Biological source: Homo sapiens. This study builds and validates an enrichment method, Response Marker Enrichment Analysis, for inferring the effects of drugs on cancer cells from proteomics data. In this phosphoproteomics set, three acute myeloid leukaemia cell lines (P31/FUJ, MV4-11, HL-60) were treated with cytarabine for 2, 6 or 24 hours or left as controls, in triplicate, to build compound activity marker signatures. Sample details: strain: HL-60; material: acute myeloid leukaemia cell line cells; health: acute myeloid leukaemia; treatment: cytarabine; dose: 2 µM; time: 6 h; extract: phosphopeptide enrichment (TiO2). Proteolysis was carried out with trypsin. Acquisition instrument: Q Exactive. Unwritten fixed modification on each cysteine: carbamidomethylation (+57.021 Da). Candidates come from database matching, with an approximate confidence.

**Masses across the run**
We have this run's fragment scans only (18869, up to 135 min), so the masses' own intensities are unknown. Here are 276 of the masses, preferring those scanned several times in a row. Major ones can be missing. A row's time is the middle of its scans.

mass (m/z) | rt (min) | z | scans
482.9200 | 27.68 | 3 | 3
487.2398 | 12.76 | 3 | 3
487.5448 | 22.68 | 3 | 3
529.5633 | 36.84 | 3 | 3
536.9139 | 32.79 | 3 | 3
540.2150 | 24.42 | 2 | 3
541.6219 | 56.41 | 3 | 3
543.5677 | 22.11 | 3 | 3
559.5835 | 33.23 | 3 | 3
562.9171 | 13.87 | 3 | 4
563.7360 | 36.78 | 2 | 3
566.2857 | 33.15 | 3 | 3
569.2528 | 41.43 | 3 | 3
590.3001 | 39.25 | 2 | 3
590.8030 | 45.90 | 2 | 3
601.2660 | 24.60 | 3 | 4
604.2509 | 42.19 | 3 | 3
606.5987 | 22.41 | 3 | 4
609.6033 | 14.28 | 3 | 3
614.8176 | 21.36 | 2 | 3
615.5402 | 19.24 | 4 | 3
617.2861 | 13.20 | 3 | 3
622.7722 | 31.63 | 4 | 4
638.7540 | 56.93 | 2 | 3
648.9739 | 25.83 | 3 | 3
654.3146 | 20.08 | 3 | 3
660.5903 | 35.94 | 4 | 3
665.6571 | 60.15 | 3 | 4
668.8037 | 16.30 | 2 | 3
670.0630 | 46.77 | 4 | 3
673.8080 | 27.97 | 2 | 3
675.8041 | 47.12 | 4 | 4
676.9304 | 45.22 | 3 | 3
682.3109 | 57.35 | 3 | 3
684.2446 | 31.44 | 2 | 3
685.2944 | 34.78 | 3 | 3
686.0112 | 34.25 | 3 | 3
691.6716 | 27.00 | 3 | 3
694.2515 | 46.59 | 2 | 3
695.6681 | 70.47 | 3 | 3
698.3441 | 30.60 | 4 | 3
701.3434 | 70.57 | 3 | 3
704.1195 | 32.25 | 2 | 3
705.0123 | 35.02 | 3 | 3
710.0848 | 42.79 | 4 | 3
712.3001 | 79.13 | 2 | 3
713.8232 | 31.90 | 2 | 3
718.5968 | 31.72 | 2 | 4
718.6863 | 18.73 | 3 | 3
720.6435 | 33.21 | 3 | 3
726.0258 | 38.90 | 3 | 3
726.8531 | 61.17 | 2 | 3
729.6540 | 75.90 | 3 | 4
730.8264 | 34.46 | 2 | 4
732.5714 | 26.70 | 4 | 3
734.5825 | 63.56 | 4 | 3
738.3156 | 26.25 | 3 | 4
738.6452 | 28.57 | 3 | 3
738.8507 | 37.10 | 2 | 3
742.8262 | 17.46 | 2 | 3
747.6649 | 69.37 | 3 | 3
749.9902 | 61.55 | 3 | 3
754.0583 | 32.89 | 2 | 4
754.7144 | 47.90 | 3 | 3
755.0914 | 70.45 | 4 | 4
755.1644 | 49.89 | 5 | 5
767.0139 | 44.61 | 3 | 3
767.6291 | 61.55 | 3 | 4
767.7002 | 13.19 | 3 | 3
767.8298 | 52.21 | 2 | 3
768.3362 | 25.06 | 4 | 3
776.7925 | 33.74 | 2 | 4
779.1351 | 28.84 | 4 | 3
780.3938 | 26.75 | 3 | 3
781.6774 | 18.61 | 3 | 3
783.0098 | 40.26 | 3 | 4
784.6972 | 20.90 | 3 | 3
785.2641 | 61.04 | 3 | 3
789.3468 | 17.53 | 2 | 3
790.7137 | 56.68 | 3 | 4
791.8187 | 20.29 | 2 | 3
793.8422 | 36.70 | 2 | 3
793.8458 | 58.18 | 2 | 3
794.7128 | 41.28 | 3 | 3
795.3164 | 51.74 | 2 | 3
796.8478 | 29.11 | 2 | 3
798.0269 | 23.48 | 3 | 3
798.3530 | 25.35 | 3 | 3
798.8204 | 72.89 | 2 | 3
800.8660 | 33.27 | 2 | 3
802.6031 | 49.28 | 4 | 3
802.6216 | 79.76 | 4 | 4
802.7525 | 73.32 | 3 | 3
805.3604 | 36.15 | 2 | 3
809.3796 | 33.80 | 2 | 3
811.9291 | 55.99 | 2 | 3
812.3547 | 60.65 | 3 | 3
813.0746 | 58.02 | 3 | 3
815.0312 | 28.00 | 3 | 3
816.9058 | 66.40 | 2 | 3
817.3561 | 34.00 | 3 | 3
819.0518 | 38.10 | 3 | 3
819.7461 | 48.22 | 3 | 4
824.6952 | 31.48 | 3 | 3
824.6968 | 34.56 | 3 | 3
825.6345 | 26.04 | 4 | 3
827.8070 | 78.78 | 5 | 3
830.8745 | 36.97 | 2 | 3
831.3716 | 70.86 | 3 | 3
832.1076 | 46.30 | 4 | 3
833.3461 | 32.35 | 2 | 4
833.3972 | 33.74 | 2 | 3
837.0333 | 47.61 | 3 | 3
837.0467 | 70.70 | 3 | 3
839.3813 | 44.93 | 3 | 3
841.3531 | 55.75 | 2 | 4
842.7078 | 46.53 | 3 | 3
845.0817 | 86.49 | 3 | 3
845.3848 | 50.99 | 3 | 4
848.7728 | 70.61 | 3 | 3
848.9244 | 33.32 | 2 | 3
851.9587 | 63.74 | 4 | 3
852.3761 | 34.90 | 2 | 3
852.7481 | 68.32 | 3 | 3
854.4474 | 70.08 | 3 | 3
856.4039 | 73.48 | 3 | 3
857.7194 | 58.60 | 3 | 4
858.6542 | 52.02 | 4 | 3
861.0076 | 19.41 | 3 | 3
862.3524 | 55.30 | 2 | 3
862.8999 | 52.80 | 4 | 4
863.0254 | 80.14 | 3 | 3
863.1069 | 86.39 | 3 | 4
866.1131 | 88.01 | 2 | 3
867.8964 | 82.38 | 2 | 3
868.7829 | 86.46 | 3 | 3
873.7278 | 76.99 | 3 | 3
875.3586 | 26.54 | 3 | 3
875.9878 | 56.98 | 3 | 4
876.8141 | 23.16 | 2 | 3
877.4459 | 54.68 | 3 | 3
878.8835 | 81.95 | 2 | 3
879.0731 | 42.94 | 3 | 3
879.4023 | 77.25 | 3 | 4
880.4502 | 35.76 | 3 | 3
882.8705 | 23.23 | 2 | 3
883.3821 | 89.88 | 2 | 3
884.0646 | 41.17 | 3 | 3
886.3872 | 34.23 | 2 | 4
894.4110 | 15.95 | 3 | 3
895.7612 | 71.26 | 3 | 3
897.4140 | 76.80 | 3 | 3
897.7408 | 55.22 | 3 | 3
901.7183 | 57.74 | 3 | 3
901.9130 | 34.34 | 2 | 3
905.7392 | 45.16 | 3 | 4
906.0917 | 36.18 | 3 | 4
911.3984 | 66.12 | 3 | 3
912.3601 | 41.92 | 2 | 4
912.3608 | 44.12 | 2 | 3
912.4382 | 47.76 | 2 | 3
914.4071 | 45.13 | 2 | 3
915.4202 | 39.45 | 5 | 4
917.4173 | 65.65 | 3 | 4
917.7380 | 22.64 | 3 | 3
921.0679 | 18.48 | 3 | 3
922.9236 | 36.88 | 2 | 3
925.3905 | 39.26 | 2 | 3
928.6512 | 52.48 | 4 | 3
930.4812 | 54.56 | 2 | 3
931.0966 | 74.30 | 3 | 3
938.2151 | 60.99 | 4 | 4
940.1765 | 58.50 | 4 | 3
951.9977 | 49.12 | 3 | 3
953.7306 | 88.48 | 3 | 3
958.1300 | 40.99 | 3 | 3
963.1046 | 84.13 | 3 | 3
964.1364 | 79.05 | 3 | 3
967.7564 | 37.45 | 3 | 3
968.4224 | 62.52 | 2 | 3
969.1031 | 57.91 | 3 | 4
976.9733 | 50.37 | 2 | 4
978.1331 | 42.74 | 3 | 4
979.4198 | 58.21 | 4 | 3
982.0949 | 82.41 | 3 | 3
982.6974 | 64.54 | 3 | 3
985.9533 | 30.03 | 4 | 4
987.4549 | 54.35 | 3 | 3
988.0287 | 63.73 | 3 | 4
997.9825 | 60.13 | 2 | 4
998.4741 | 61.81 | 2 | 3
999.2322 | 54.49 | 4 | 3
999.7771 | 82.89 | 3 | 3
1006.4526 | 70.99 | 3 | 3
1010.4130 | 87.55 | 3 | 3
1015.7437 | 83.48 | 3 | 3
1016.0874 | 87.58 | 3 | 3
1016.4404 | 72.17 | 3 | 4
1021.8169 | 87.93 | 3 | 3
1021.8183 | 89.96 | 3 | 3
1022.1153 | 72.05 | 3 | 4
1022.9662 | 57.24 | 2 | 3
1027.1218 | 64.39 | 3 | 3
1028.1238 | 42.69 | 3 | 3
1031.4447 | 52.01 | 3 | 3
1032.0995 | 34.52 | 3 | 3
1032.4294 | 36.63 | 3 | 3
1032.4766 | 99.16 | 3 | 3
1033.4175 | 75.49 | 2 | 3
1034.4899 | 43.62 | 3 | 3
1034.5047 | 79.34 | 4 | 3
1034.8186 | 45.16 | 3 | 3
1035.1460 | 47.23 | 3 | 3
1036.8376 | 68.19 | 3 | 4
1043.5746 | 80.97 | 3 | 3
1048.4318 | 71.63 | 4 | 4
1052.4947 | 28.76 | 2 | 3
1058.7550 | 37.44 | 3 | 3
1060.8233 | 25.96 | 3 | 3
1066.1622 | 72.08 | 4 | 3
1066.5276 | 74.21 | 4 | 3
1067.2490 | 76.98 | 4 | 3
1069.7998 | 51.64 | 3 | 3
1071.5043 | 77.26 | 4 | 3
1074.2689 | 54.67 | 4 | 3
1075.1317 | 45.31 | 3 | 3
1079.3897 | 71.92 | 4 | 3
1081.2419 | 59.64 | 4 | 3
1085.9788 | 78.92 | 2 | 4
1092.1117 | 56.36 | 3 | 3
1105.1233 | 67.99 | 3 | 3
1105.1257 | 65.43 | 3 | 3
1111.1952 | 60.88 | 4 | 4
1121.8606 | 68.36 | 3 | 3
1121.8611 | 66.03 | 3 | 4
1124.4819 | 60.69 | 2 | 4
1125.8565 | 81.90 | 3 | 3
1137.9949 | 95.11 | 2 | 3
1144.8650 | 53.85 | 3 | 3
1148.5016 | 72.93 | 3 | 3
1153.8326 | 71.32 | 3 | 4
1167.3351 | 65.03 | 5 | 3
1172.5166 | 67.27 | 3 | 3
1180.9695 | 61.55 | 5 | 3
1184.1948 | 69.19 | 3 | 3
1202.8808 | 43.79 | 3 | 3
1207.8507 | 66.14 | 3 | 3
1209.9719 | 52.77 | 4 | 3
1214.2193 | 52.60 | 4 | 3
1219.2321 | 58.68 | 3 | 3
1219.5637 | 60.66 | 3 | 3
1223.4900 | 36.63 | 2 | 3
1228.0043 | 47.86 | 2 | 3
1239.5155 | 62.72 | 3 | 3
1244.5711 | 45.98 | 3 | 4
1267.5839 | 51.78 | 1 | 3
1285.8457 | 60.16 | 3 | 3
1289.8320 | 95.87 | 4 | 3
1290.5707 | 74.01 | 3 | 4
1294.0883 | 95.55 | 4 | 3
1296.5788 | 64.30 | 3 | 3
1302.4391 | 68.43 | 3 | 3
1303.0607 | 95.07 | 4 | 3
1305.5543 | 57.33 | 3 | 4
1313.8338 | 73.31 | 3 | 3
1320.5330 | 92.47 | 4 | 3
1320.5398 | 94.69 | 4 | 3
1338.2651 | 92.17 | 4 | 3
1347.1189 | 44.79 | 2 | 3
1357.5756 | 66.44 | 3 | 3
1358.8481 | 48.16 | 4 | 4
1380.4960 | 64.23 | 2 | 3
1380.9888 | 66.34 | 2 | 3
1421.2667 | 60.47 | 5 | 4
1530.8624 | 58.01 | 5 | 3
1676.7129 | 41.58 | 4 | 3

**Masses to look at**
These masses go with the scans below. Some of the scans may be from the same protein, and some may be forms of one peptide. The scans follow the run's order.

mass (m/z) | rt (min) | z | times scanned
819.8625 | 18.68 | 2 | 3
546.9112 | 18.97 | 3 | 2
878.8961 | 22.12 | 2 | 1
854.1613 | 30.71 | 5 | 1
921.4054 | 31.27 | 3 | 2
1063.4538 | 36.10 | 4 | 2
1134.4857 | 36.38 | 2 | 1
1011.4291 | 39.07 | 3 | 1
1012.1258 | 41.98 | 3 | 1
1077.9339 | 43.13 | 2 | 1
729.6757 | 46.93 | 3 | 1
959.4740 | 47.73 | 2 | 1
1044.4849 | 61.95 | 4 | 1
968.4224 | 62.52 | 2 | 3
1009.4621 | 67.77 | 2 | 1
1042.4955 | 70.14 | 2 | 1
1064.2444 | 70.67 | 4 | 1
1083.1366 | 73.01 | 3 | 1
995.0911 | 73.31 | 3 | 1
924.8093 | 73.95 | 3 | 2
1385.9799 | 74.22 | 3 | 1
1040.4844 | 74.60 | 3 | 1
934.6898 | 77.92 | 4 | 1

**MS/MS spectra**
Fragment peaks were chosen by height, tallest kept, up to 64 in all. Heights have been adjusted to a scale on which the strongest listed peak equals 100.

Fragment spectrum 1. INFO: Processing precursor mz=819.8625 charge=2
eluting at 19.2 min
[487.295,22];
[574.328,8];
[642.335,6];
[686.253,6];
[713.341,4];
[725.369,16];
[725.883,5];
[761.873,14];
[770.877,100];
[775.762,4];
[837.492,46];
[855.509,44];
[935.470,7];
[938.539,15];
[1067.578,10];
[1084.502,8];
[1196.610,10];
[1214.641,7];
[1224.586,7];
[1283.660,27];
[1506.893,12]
Best candidate: PCSEET(ph)PAISPSKR 50%; alternatively PCSEETPAIS(ph)PSKR 45%
Too few site-determining ions to place the modification firmly.
From: Isoform 2 of Deoxyuridine 5'-triphosphate nucleotidohydrolase, mitochondrial (DUT, P33316-2)
Peak annotations (first sequence): y4 (487.295); y5 (574.328); y12-98(2+) (642.335); b6-98 (686.253); precursor-98(2+) (770.877); y8-18 (837.492); y8 (855.509); y9-98 (938.539); y10-98 (1067.578); y11-98 (1196.610); y12-98 (1283.660)

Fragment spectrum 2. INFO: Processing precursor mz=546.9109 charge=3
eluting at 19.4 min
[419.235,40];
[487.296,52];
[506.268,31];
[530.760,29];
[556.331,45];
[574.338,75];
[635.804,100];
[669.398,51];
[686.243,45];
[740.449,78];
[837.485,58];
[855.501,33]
Best candidate: PCSEETPAIS(ph)PSKR 75%; alternatively PCSEET(ph)PAISPSKR 5%; alternatively PCS(ph)EETPAISPSKR 5%
Too few site-determining ions to place the modification firmly.
From: Isoform 2 of Deoxyuridine 5'-triphosphate nucleotidohydrolase, mitochondrial (DUT, P33316-2)
Peak annotations (first sequence): y4 (487.296); y5-98 (556.331); y6-98 (669.398); b6-18 (686.243); y7-98 (740.449); y8-98 (837.485)

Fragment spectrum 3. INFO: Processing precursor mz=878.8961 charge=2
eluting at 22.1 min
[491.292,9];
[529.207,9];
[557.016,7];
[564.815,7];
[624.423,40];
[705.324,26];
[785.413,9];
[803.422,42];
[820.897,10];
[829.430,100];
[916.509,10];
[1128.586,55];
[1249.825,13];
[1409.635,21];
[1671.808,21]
Best candidate: LTS(ph)SCPDLPSQTDKK 35%; alternatively LT(ph)SSCPDLPSQTDKK 25%; alternatively LTSS(ph)CPDLPSQTDKK 25%
Too few site-determining ions to place the modification firmly.
From: Syntaxin-17 (STX17, P56962)
Peak annotations (first sequence): y4 (491.292); y7-18 (785.413); y7 (803.422); y8 (916.509); y10 (1128.586)

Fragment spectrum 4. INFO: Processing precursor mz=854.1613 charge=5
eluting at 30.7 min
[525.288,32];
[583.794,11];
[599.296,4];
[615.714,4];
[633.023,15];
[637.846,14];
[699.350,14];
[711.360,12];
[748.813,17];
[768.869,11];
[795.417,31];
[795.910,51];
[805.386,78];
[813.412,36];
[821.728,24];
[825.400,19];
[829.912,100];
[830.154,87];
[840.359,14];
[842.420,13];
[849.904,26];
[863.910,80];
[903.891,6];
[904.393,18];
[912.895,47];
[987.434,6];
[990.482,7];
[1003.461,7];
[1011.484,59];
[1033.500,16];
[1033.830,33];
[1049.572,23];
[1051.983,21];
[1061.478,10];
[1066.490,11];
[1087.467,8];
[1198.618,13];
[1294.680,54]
Best candidate: GSGEKPVSAPGDDTES(ph)LHS(ph)QGEEEFDM(ox)PQPPHGHVLHR 20%; alternatively GSGEKPVSAPGDDT(ph)ESLHS(ph)QGEEEFDM(ox)PQPPHGHVLHR 15%; alternatively GSGEKPVSAPGDDT(ph)ES(ph)LHSQGEEEFDM(ox)PQPPHGHVLHR 10%; alternatively anything else 55%
Too few site-determining ions to place the modification firmly.
From: TP53-binding protein 1 (TP53BP1, Q12888), if the peptide is right
Peak annotations (first sequence): y9(2+) (525.288); y11(2+) (637.846); y12(2+) (711.360); y13(2+) (768.869); b17-98(2+) (805.386); b9 (813.412); y14(2+) (842.420); y9 (1049.572)

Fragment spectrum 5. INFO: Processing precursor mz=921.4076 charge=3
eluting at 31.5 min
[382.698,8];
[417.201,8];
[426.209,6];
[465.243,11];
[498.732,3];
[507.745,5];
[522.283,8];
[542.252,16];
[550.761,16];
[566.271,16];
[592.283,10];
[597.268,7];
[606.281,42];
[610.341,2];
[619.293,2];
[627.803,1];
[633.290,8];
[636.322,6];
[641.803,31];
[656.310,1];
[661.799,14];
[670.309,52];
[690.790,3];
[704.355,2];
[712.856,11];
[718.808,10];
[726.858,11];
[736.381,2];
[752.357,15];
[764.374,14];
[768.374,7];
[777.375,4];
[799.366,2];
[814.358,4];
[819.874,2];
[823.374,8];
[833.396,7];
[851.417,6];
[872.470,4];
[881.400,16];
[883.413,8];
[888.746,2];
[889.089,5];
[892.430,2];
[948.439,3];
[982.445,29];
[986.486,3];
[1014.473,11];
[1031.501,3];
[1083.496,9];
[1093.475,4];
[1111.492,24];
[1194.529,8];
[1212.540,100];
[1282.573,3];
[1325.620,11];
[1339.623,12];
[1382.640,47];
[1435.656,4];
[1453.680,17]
Best candidate: RVEHNQSYS(ph)QAGITETEWTSGSSK 98%
From: Lamina-associated polypeptide 2, isoforms beta/gamma (TMPO, P42167)
Peak annotations: b6(2+) (382.698); b7-18(2+) (417.201); b7(2+) (426.209); b8-18(2+) (498.732); b8(2+) (507.745); b4 (522.283); b9-98(2+) (542.252); y6 (566.271); b10-98(2+) (606.281); b5-17 (619.293); b5 (636.322); b11-98(2+) (641.803); b12-98(2+) (670.309); b11(2+) (690.790); b13-98(2+) (726.858); a6 (736.381); y7 (752.357); b6 (764.374); b14-98(2+) (777.375); b7-18 (833.396); b7 (851.417); y8 (881.400); precursor-98(3+) (888.746); b16-98(2+) (892.430); y9 (982.445); a8 (986.486); b8 (1014.473); b9-98 (1083.496); y10-18 (1093.475); y10 (1111.492); y11-18 (1194.529); y11 (1212.540); y12 (1325.620); b12-98 (1339.623); y13 (1382.640); y14-18 (1435.656); y14 (1453.680)

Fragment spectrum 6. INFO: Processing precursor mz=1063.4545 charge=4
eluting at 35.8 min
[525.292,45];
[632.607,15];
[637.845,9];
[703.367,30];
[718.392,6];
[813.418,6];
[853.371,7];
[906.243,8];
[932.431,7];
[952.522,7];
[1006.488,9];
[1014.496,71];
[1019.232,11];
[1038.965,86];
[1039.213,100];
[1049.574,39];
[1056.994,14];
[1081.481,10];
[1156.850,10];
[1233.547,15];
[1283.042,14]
Best candidate: GSGEKPVS(ph)APGDDTESLHS(ph)QGEEEFDMPQPPHGHVLHR 10%; alternatively GS(ph)GEKPVS(ph)APGDDTESLHSQGEEEFDMPQPPHGHVLHR 10%; alternatively GSGEKPVS(ph)APGDDTES(ph)LHSQGEEEFDMPQPPHGHVLHR 10%; alternatively GSGEKPVSAPGDDTES(ph)LHS(ph)QGEEEFDMPQPPHGHVLHR 5%; alternatively anything else 65%
Too few site-determining ions to place the modification firmly.
From: TP53-binding protein 1 (TP53BP1, Q12888), if the peptide is right
Peak annotations (first sequence): y9(2+) (525.292); y11(2+) (637.845); y12(2+) (703.367); y8 (952.522); precursor-98(4+) (1038.965); precursor-98(4+)+i (1039.213); y9 (1049.574)

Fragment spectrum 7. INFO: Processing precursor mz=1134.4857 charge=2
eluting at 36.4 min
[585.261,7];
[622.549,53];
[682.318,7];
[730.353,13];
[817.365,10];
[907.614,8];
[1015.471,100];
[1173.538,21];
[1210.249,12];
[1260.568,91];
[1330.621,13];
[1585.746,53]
Best candidate: S(ph)LSNSNPDISGTPTSPDDEVR 35%; alternatively SLS(ph)NSNPDISGTPTSPDDEVR 25%; alternatively SLSNS(ph)NPDISGTPTSPDDEVR 25%
Too few site-determining ions to place the modification firmly.
From: Dedicator of cytokinesis protein 7 (DOCK7, Q96N67)
Peak annotations (first sequence): b6-98 (585.261); b7-98 (682.318); y7 (817.365); y9 (1015.471); y11 (1173.538); y12 (1260.568); y15 (1585.746)

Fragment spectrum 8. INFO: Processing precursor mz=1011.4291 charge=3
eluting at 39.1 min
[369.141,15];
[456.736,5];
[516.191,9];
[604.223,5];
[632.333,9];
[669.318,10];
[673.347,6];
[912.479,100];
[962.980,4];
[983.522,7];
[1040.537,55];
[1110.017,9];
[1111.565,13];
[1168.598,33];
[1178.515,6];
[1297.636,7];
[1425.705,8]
Best candidate: (ac)-AESGESGGPPGSQDS(ph)AAGAEGAGAPAAAASAEPK 35%; alternatively (ac)-AESGESGGPPGS(ph)QDSAAGAEGAGAPAAAASAEPK 35%; alternatively (ac)-AES(ph)GESGGPPGSQDSAAGAEGAGAPAAAASAEPK 10%; alternatively (ac)-AESGES(ph)GGPPGSQDSAAGAEGAGAPAAAASAEPK 10%
Too few site-determining ions to place the modification firmly.
From: Ubiquilin-1 (UBQLN1, Q9UMX0)
Peak annotations (first sequence): b4-18 (369.141); y10(2+) (456.736); b5 (516.191); y7 (673.347); y10 (912.479); y11 (983.522); y12 (1040.537); y13 (1111.565); y14 (1168.598); y27-17(2+) (1178.515); y15 (1297.636); y17 (1425.705)

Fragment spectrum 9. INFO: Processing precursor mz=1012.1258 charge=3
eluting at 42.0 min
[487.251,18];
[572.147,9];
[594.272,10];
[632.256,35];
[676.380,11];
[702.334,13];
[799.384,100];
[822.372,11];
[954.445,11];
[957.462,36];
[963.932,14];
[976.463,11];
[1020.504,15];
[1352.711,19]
Best candidate: IYISNTFS(ph)PSKAEGDSAGTAGTPGGTPAGDK 30%; alternatively IYISNTFSPSKAEGDS(ph)AGTAGTPGGTPAGDK 10%; alternatively IYISNTFSPS(ph)KAEGDSAGTAGTPGGTPAGDK 5%; alternatively IYIS(ph)NTFSPSKAEGDSAGTAGTPGGTPAGDK 5%; alternatively anything else 50%
Too few site-determining ions to place the modification firmly.
From: SWI/SNF-related matrix-associated actin-dependent regulator of chromatin subfamily D member 2 (SMARCD2, Q92925), if the peptide is right
Peak annotations (first sequence): y5 (487.251); y8 (702.334); y9 (799.384); y11 (957.462)

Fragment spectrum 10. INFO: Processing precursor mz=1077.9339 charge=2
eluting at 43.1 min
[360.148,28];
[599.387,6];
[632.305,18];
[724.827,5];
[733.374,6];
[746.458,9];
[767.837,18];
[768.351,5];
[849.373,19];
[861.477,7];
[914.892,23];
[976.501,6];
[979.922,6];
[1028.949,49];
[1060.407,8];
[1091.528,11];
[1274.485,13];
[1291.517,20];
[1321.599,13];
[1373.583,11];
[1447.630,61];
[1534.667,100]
Best candidate: VEMYSGS(ph)DDDDDFNKLPK 80%; alternatively VEMYS(ph)GSDDDDDFNKLPK 15%
Too few site-determining ions to place the modification firmly.
From: Eukaryotic translation initiation factor 5B (EIF5B, O60841)
Peak annotations (first sequence): y5 (599.387); y6 (746.458); y14-98(2+) (767.837); y15-98(2+) (849.373); y7 (861.477); y16-98(2+) (914.892); y8 (976.501); precursor-98(2+) (1028.949); y9 (1091.528); y11 (1321.599); y13-98 (1447.630); y14-98 (1534.667)

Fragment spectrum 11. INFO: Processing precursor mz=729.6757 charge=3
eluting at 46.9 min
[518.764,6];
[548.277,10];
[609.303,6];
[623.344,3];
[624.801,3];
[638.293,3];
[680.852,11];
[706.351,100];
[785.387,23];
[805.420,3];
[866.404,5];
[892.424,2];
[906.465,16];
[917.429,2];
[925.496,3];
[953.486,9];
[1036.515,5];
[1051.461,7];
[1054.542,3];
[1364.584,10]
Best candidate: DYIRPAS(ph)PATETVPAFSER 99%
From: Staphylococcal nuclease domain-containing protein 1 (SND1, Q7KZF4)
Peak annotations: b4 (548.277); y5 (609.303); y6 (706.351); b7-98 (785.387); y7 (805.420); y8 (906.465); b9-98 (953.486); y18(2+) (1036.515); b9 (1051.461); b10-98 (1054.542); b12-18 (1364.584)

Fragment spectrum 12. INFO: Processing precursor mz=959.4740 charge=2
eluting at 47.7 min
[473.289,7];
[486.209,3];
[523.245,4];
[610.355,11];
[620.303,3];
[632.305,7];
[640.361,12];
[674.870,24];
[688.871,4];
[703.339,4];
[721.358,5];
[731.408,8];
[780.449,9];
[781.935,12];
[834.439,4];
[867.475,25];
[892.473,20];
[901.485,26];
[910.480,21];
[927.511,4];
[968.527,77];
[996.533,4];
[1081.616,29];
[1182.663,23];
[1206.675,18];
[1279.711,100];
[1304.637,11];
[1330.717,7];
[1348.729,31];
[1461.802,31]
Best candidate: EQTLS(ph)PTITSGLHNIAR 99%
From: Protein transport protein Sec31A (SEC31A, O94979)
Peak annotations: y4 (473.289); y12(2+) (640.361); y13-98(2+) (674.870); y14-98(2+) (731.408); y7 (780.449); y15-98(2+) (781.935); y8 (867.475); precursor-98(2+) (910.480); y9 (968.527); y10 (1081.616); y11 (1182.663); y12 (1279.711); y13-98 (1348.729)

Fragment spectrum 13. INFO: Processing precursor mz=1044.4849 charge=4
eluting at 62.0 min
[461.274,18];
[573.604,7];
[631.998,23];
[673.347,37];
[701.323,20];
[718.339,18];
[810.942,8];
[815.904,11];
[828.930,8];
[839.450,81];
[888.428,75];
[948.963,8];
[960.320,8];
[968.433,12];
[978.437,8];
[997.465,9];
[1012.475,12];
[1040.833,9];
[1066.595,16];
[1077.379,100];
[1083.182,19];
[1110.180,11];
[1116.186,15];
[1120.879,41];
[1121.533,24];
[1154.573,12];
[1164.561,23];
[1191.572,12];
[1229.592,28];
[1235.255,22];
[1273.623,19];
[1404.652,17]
Best candidate: FNIDEVLQEWEAEHGKEETN(deam)GPSNQKPVKS(ph)PDNSIK 55%; alternatively anything else 45%
From: REST corepressor 1 (RCOR1, Q9UKL0), if the peptide is right
Peak annotations: y4 (461.274); y6 (673.347); b6-17 (701.323); b6 (718.339); y15-98(2+) (810.942); y16-98(2+) (839.450); y16(2+) (888.428); y8 (968.433); y10-98 (1066.595); y10 (1164.561)

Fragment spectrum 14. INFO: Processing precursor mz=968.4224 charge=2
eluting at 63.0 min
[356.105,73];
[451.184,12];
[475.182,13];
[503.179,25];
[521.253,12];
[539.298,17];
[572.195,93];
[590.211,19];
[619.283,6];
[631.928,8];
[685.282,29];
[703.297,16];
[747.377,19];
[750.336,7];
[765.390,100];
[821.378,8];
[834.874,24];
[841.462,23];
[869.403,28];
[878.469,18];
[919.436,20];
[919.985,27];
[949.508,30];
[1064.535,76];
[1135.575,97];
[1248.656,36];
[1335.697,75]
Best candidate: (ac)-S(ph)DEFSLADALPEHSPAK 99%
From: MAPK-interacting and spindle-stabilizing protein-like (MAPK1IP1L, Q8NDC0)
Peak annotations: b3-98 (356.105); b4-98 (503.179); y5 (539.298); b5-98 (590.211); internal-PEHSPA (619.283); b6-98 (703.297); y7-18 (747.377); y7 (765.390); y8 (878.469); precursor-98(2+) (919.436); y9 (949.508); y10 (1064.535); y11 (1135.575); y12 (1248.656); y13 (1335.697)

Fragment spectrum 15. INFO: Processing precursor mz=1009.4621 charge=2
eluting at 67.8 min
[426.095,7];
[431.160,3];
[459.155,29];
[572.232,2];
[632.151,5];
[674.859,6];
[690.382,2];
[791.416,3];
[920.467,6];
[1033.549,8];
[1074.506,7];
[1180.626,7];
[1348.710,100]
Best candidate: (ac)-SS(ph)EMLPAFIETSNVDKK 55%; alternatively (ac)-S(ph)SEMLPAFIETSNVDKK 45%
Too few site-determining ions to place the modification firmly.
From: tRNA methyltransferase 10 homolog A (TRMT10A, Q8TBZ6)
Peak annotations (first sequence): b3 (426.095); b4-98 (459.155); b5-98 (572.232); y12(2+) (674.859); y6 (690.382); y7 (791.416); y8 (920.467); y9 (1033.549); y10 (1180.626); y12 (1348.710)

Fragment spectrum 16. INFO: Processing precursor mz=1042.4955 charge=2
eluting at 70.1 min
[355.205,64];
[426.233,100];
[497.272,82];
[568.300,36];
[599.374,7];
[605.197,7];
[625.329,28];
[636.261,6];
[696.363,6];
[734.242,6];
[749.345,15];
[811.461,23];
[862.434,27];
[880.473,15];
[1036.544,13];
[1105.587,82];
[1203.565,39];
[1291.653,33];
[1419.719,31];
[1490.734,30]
Best candidate: NS(ph)LQAAKAGLEDECKTLR 50%; alternatively NSLQAAKAGLEDECKT(ph)LR 10%; alternatively anything else 40%
Too few site-determining ions to place the modification firmly.
From: Transport and Golgi organization protein 1 homolog (MIA3, Q5JRA6), if the peptide is right
Peak annotations (first sequence): y10-17 (1203.565); y11 (1291.653); y12 (1419.719); y13 (1490.734)

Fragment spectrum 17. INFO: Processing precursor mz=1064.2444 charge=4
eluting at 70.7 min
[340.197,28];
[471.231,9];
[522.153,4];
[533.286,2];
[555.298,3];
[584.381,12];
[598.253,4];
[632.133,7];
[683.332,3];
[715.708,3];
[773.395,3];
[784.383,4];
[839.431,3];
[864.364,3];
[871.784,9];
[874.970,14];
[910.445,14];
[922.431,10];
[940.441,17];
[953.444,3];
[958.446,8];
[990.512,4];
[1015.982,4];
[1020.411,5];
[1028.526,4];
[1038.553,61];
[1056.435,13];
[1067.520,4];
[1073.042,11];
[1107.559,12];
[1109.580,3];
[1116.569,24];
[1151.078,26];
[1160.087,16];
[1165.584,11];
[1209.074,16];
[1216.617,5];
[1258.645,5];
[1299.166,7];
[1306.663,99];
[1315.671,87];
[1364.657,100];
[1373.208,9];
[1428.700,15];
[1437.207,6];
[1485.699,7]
Best candidate: SSS(ph)PTSSLTQPIEMPTLSSS(ph)PTEERPTVGPGQQDNPLLK 40%; alternatively SS(ph)SPTSSLTQPIEMPTLSSS(ph)PTEERPTVGPGQQDNPLLK 10%; alternatively SSSPTS(ph)SLTQPIEMPTLSSS(ph)PTEERPTVGPGQQDNPLLK 5%; alternatively SSSPTSS(ph)LTQPIEMPTLSSS(ph)PTEERPTVGPGQQDNPLLK 5%; alternatively anything else 40%
Too few site-determining ions to place the modification firmly.
From: Lysine-specific demethylase 3B (KDM3B, Q7LBC6), if the peptide is right
Peak annotations (first sequence): internal-PIEM (471.231); b5-18 (522.153); y10(2+) (555.298); y5 (584.381); y16(2+) (874.970); b10-98 (958.446); y19(2+) (1038.553); b10 (1056.435); y20-98(2+) (1073.042); y10 (1109.580); y21-98(2+) (1116.569); y22-98(2+) (1160.087); y22(2+) (1209.074); y23-98(2+) (1216.617); y25-98(2+) (1315.671); y25(2+) (1364.657); y27-18(2+) (1485.699)

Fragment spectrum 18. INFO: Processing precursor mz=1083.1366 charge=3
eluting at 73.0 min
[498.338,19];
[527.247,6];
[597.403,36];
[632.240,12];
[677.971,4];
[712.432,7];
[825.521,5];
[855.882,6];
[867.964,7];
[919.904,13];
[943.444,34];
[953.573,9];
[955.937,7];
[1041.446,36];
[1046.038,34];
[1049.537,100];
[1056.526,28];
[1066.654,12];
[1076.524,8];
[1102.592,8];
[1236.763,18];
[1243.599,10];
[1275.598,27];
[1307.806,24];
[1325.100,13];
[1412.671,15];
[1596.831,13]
Best candidate: VS(ph)SSS(ph)ELDLPS(ph)GDHCEAGLLQLDVPLLR 10%; alternatively VSSS(ph)S(ph)ELDLPS(ph)GDHCEAGLLQLDVPLLR 10%; alternatively VSS(ph)SS(ph)ELDLPS(ph)GDHCEAGLLQLDVPLLR 10%; alternatively VS(ph)S(ph)SSELDLPS(ph)GDHCEAGLLQLDVPLLR 10%; alternatively anything else 60%
Too few site-determining ions to place the modification firmly.
From: Unconventional myosin-XVIIIa (MYO18A, Q92614), if the peptide is right
Peak annotations (first sequence): y4 (498.338); y5 (597.403); y6 (712.432); y7 (825.521); y8 (953.573); y9 (1066.654); y19-18(2+) (1076.524); y11 (1236.763); y12 (1307.806)

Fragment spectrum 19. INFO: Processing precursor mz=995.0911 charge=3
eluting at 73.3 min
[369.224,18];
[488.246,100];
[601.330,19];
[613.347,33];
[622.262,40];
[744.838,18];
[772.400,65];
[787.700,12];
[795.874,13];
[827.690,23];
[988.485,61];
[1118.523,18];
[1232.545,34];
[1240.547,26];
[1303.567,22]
Best candidate: LLDLSDSTSVAS(ph)FPS(ph)ADETDGNLPESR 5%; alternatively LLDLS(ph)DSTSVAS(ph)FPSADETDGNLPESR 5%; alternatively LLDLSDSTS(ph)VAS(ph)FPSADETDGNLPESR 5%; alternatively LLDLSDS(ph)TSVAS(ph)FPSADETDGNLPESR 5%; alternatively anything else 80%
Too few site-determining ions to place the modification firmly.
From: Rho-associated protein kinase 1 (ROCK1, Q13464), if the peptide is right
Peak annotations (first sequence): y4 (488.246); y5 (601.330); y7 (772.400); y9 (988.485); y11 (1232.545); y12 (1303.567)

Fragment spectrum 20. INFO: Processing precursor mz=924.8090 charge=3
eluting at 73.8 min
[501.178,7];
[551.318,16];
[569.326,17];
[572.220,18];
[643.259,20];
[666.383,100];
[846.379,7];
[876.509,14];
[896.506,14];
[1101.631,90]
Best candidate: GIPLATGDTS(ph)PEPELLPGAPLPPPKEV 45%; alternatively GIPLATGDT(ph)SPEPELLPGAPLPPPKEV 5%; alternatively GIPLAT(ph)GDTSPEPELLPGAPLPPPKEV 5%; alternatively anything else 45%
Too few site-determining ions to place the modification firmly.
From: Eukaryotic translation initiation factor 3 subunit G (EIF3G, O75821), if the peptide is right
Peak annotations (first sequence): y11(2+) (551.318); y5 (569.326); y6 (666.383); y8 (876.509); y11 (1101.631)

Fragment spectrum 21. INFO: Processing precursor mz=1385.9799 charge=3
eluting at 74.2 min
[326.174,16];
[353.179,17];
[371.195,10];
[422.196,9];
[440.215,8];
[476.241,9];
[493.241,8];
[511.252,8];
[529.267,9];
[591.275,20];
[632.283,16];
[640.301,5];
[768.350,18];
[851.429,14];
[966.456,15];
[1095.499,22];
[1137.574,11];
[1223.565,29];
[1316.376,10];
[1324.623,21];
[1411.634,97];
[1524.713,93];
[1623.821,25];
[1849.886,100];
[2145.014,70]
Best candidate: EQLSAQELMESGLQIQKS(ph)PEPEVLSTQEDLFDQSNK 75%; alternatively EQLSAQELMES(ph)GLQIQKSPEPEVLSTQEDLFDQSNK 10%
Too few site-determining ions to place the modification firmly.
From: TP53-binding protein 1 (TP53BP1, Q12888)
Peak annotations (first sequence): internal-PEV (326.174); b3-18 (353.179); b3 (371.195); b4-18 (440.215); y4 (476.241); b5-18 (511.252); b5 (529.267); y5 (591.275); b6-17 (640.301); b7-18 (768.350); y7 (851.429); y8 (966.456); y9 (1095.499); y10 (1223.565); y11 (1324.623); y12 (1411.634); y13 (1524.713); y16 (1849.886); y19-98 (2145.014)

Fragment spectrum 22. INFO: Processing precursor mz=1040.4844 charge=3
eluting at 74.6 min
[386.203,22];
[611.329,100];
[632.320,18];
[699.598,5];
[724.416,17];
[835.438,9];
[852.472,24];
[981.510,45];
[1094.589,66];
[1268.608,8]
Best candidate: VADPVDSSNLDTCGSIS(ph)QVIEQLPQPNR 40%; alternatively VADPVDSSNLDTCGS(ph)ISQVIEQLPQPNR 10%; alternatively anything else 50%
Too few site-determining ions to place the modification firmly.
From: TP53-binding protein 1 (TP53BP1, Q12888), if the peptide is right
Peak annotations (first sequence): y5 (611.329); y6 (724.416); y7-17 (835.438); y7 (852.472); y8 (981.510); y9 (1094.589)

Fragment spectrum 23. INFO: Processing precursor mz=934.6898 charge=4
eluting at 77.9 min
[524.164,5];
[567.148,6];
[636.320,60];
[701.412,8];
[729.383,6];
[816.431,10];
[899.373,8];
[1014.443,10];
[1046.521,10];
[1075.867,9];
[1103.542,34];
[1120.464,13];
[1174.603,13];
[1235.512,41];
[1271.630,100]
Best candidate: (ac)-S(ph)AIQNLHSFDPFADASKGDDLLPAGTEDYIHIR 55%; alternatively (ac)-SAIQNLHS(ph)FDPFADASKGDDLLPAGTEDYIHIR 30%; alternatively (ac)-SAIQNLHSFDPFADAS(ph)KGDDLLPAGTEDYIHIR 5%
Too few site-determining ions to place the modification firmly.
From: Eukaryotic translation initiation factor 1 (EIF1, P41567)
Peak annotations (first sequence): y11(2+) (636.320); y5 (701.412); y6 (816.431); y8 (1046.521); y9 (1103.542); b9 (1120.464); b10 (1235.512); y11 (1271.630)

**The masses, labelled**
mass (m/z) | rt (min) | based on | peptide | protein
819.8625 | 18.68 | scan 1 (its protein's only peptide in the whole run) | PCSEET(ph)PAISPSKR (site uncertain) | DUT (rests on one peptide)
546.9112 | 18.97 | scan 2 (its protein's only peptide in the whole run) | PCSEETPAIS(ph)PSKR (site uncertain) | DUT (rests on one peptide)
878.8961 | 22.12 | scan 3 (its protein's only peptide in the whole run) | LTS(ph)SCPDLPSQTDKK (site uncertain) | STX17 (rests on one peptide)
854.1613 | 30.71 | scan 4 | GSGEKPVSAPGDDTES(ph)LHS(ph)QGEEEFDM(ox)PQPPHGHVLHR (only a guess) | TP53BP1, if the peptide is right
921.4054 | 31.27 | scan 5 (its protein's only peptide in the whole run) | RVEHNQSYS(ph)QAGITETEWTSGSSK | TMPO (rests on one peptide)
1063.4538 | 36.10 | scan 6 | GSGEKPVS(ph)APGDDTESLHS(ph)QGEEEFDMPQPPHGHVLHR (only a guess) | TP53BP1, if the peptide is right
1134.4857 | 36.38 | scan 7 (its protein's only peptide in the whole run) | S(ph)LSNSNPDISGTPTSPDDEVR (site uncertain) | DOCK7 (rests on one peptide)
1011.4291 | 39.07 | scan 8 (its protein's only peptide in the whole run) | (ac)-AESGESGGPPGSQDS(ph)AAGAEGAGAPAAAASAEPK (site uncertain) | UBQLN1 (rests on one peptide)
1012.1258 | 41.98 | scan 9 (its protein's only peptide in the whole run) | IYISNTFS(ph)PSKAEGDSAGTAGTPGGTPAGDK (only a guess) | SMARCD2, if the peptide is right (rests on one peptide)
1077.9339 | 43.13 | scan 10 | VEMYSGS(ph)DDDDDFNKLPK (site uncertain) | EIF5B
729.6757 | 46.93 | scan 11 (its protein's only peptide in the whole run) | DYIRPAS(ph)PATETVPAFSER | SND1 (rests on one peptide)
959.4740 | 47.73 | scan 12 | EQTLS(ph)PTITSGLHNIAR | SEC31A
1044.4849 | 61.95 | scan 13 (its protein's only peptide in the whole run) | FNIDEVLQEWEAEHGKEETN(deam)GPSNQKPVKS(ph)PDNSIK (uncertain) | RCOR1, if the peptide is right (rests on one peptide)
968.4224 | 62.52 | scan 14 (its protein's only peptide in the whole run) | (ac)-S(ph)DEFSLADALPEHSPAK | MAPK1IP1L (rests on one peptide)
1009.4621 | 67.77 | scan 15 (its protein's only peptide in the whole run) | (ac)-SS(ph)EMLPAFIETSNVDKK (site uncertain) | TRMT10A (rests on one peptide)
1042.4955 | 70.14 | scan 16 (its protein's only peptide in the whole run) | NS(ph)LQAAKAGLEDECKTLR (uncertain) | MIA3, if the peptide is right (rests on one peptide)
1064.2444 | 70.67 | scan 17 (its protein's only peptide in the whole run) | SSS(ph)PTSSLTQPIEMPTLSSS(ph)PTEERPTVGPGQQDNPLLK (only a guess) | KDM3B, if the peptide is right (rests on one peptide)
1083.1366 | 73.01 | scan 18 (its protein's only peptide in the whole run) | VS(ph)SSS(ph)ELDLPS(ph)GDHCEAGLLQLDVPLLR (only a guess) | MYO18A, if the peptide is right (rests on one peptide)
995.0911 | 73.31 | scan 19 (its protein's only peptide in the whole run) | LLDLSDSTSVAS(ph)FPS(ph)ADETDGNLPESR (only a guess) | ROCK1, if the peptide is right (rests on one peptide)
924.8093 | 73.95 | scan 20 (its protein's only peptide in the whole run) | GIPLATGDTS(ph)PEPELLPGAPLPPPKEV (only a guess) | EIF3G, if the peptide is right (rests on one peptide)
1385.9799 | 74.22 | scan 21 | EQLSAQELMESGLQIQKS(ph)PEPEVLSTQEDLFDQSNK (site uncertain) | TP53BP1
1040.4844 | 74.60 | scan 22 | VADPVDSSNLDTCGSIS(ph)QVIEQLPQPNR (only a guess) | TP53BP1, if the peptide is right
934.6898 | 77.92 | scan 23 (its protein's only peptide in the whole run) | (ac)-S(ph)AIQNLHSFDPFADASKGDDLLPAGTEDYIHIR (site uncertain) | EIF1 (rests on one peptide)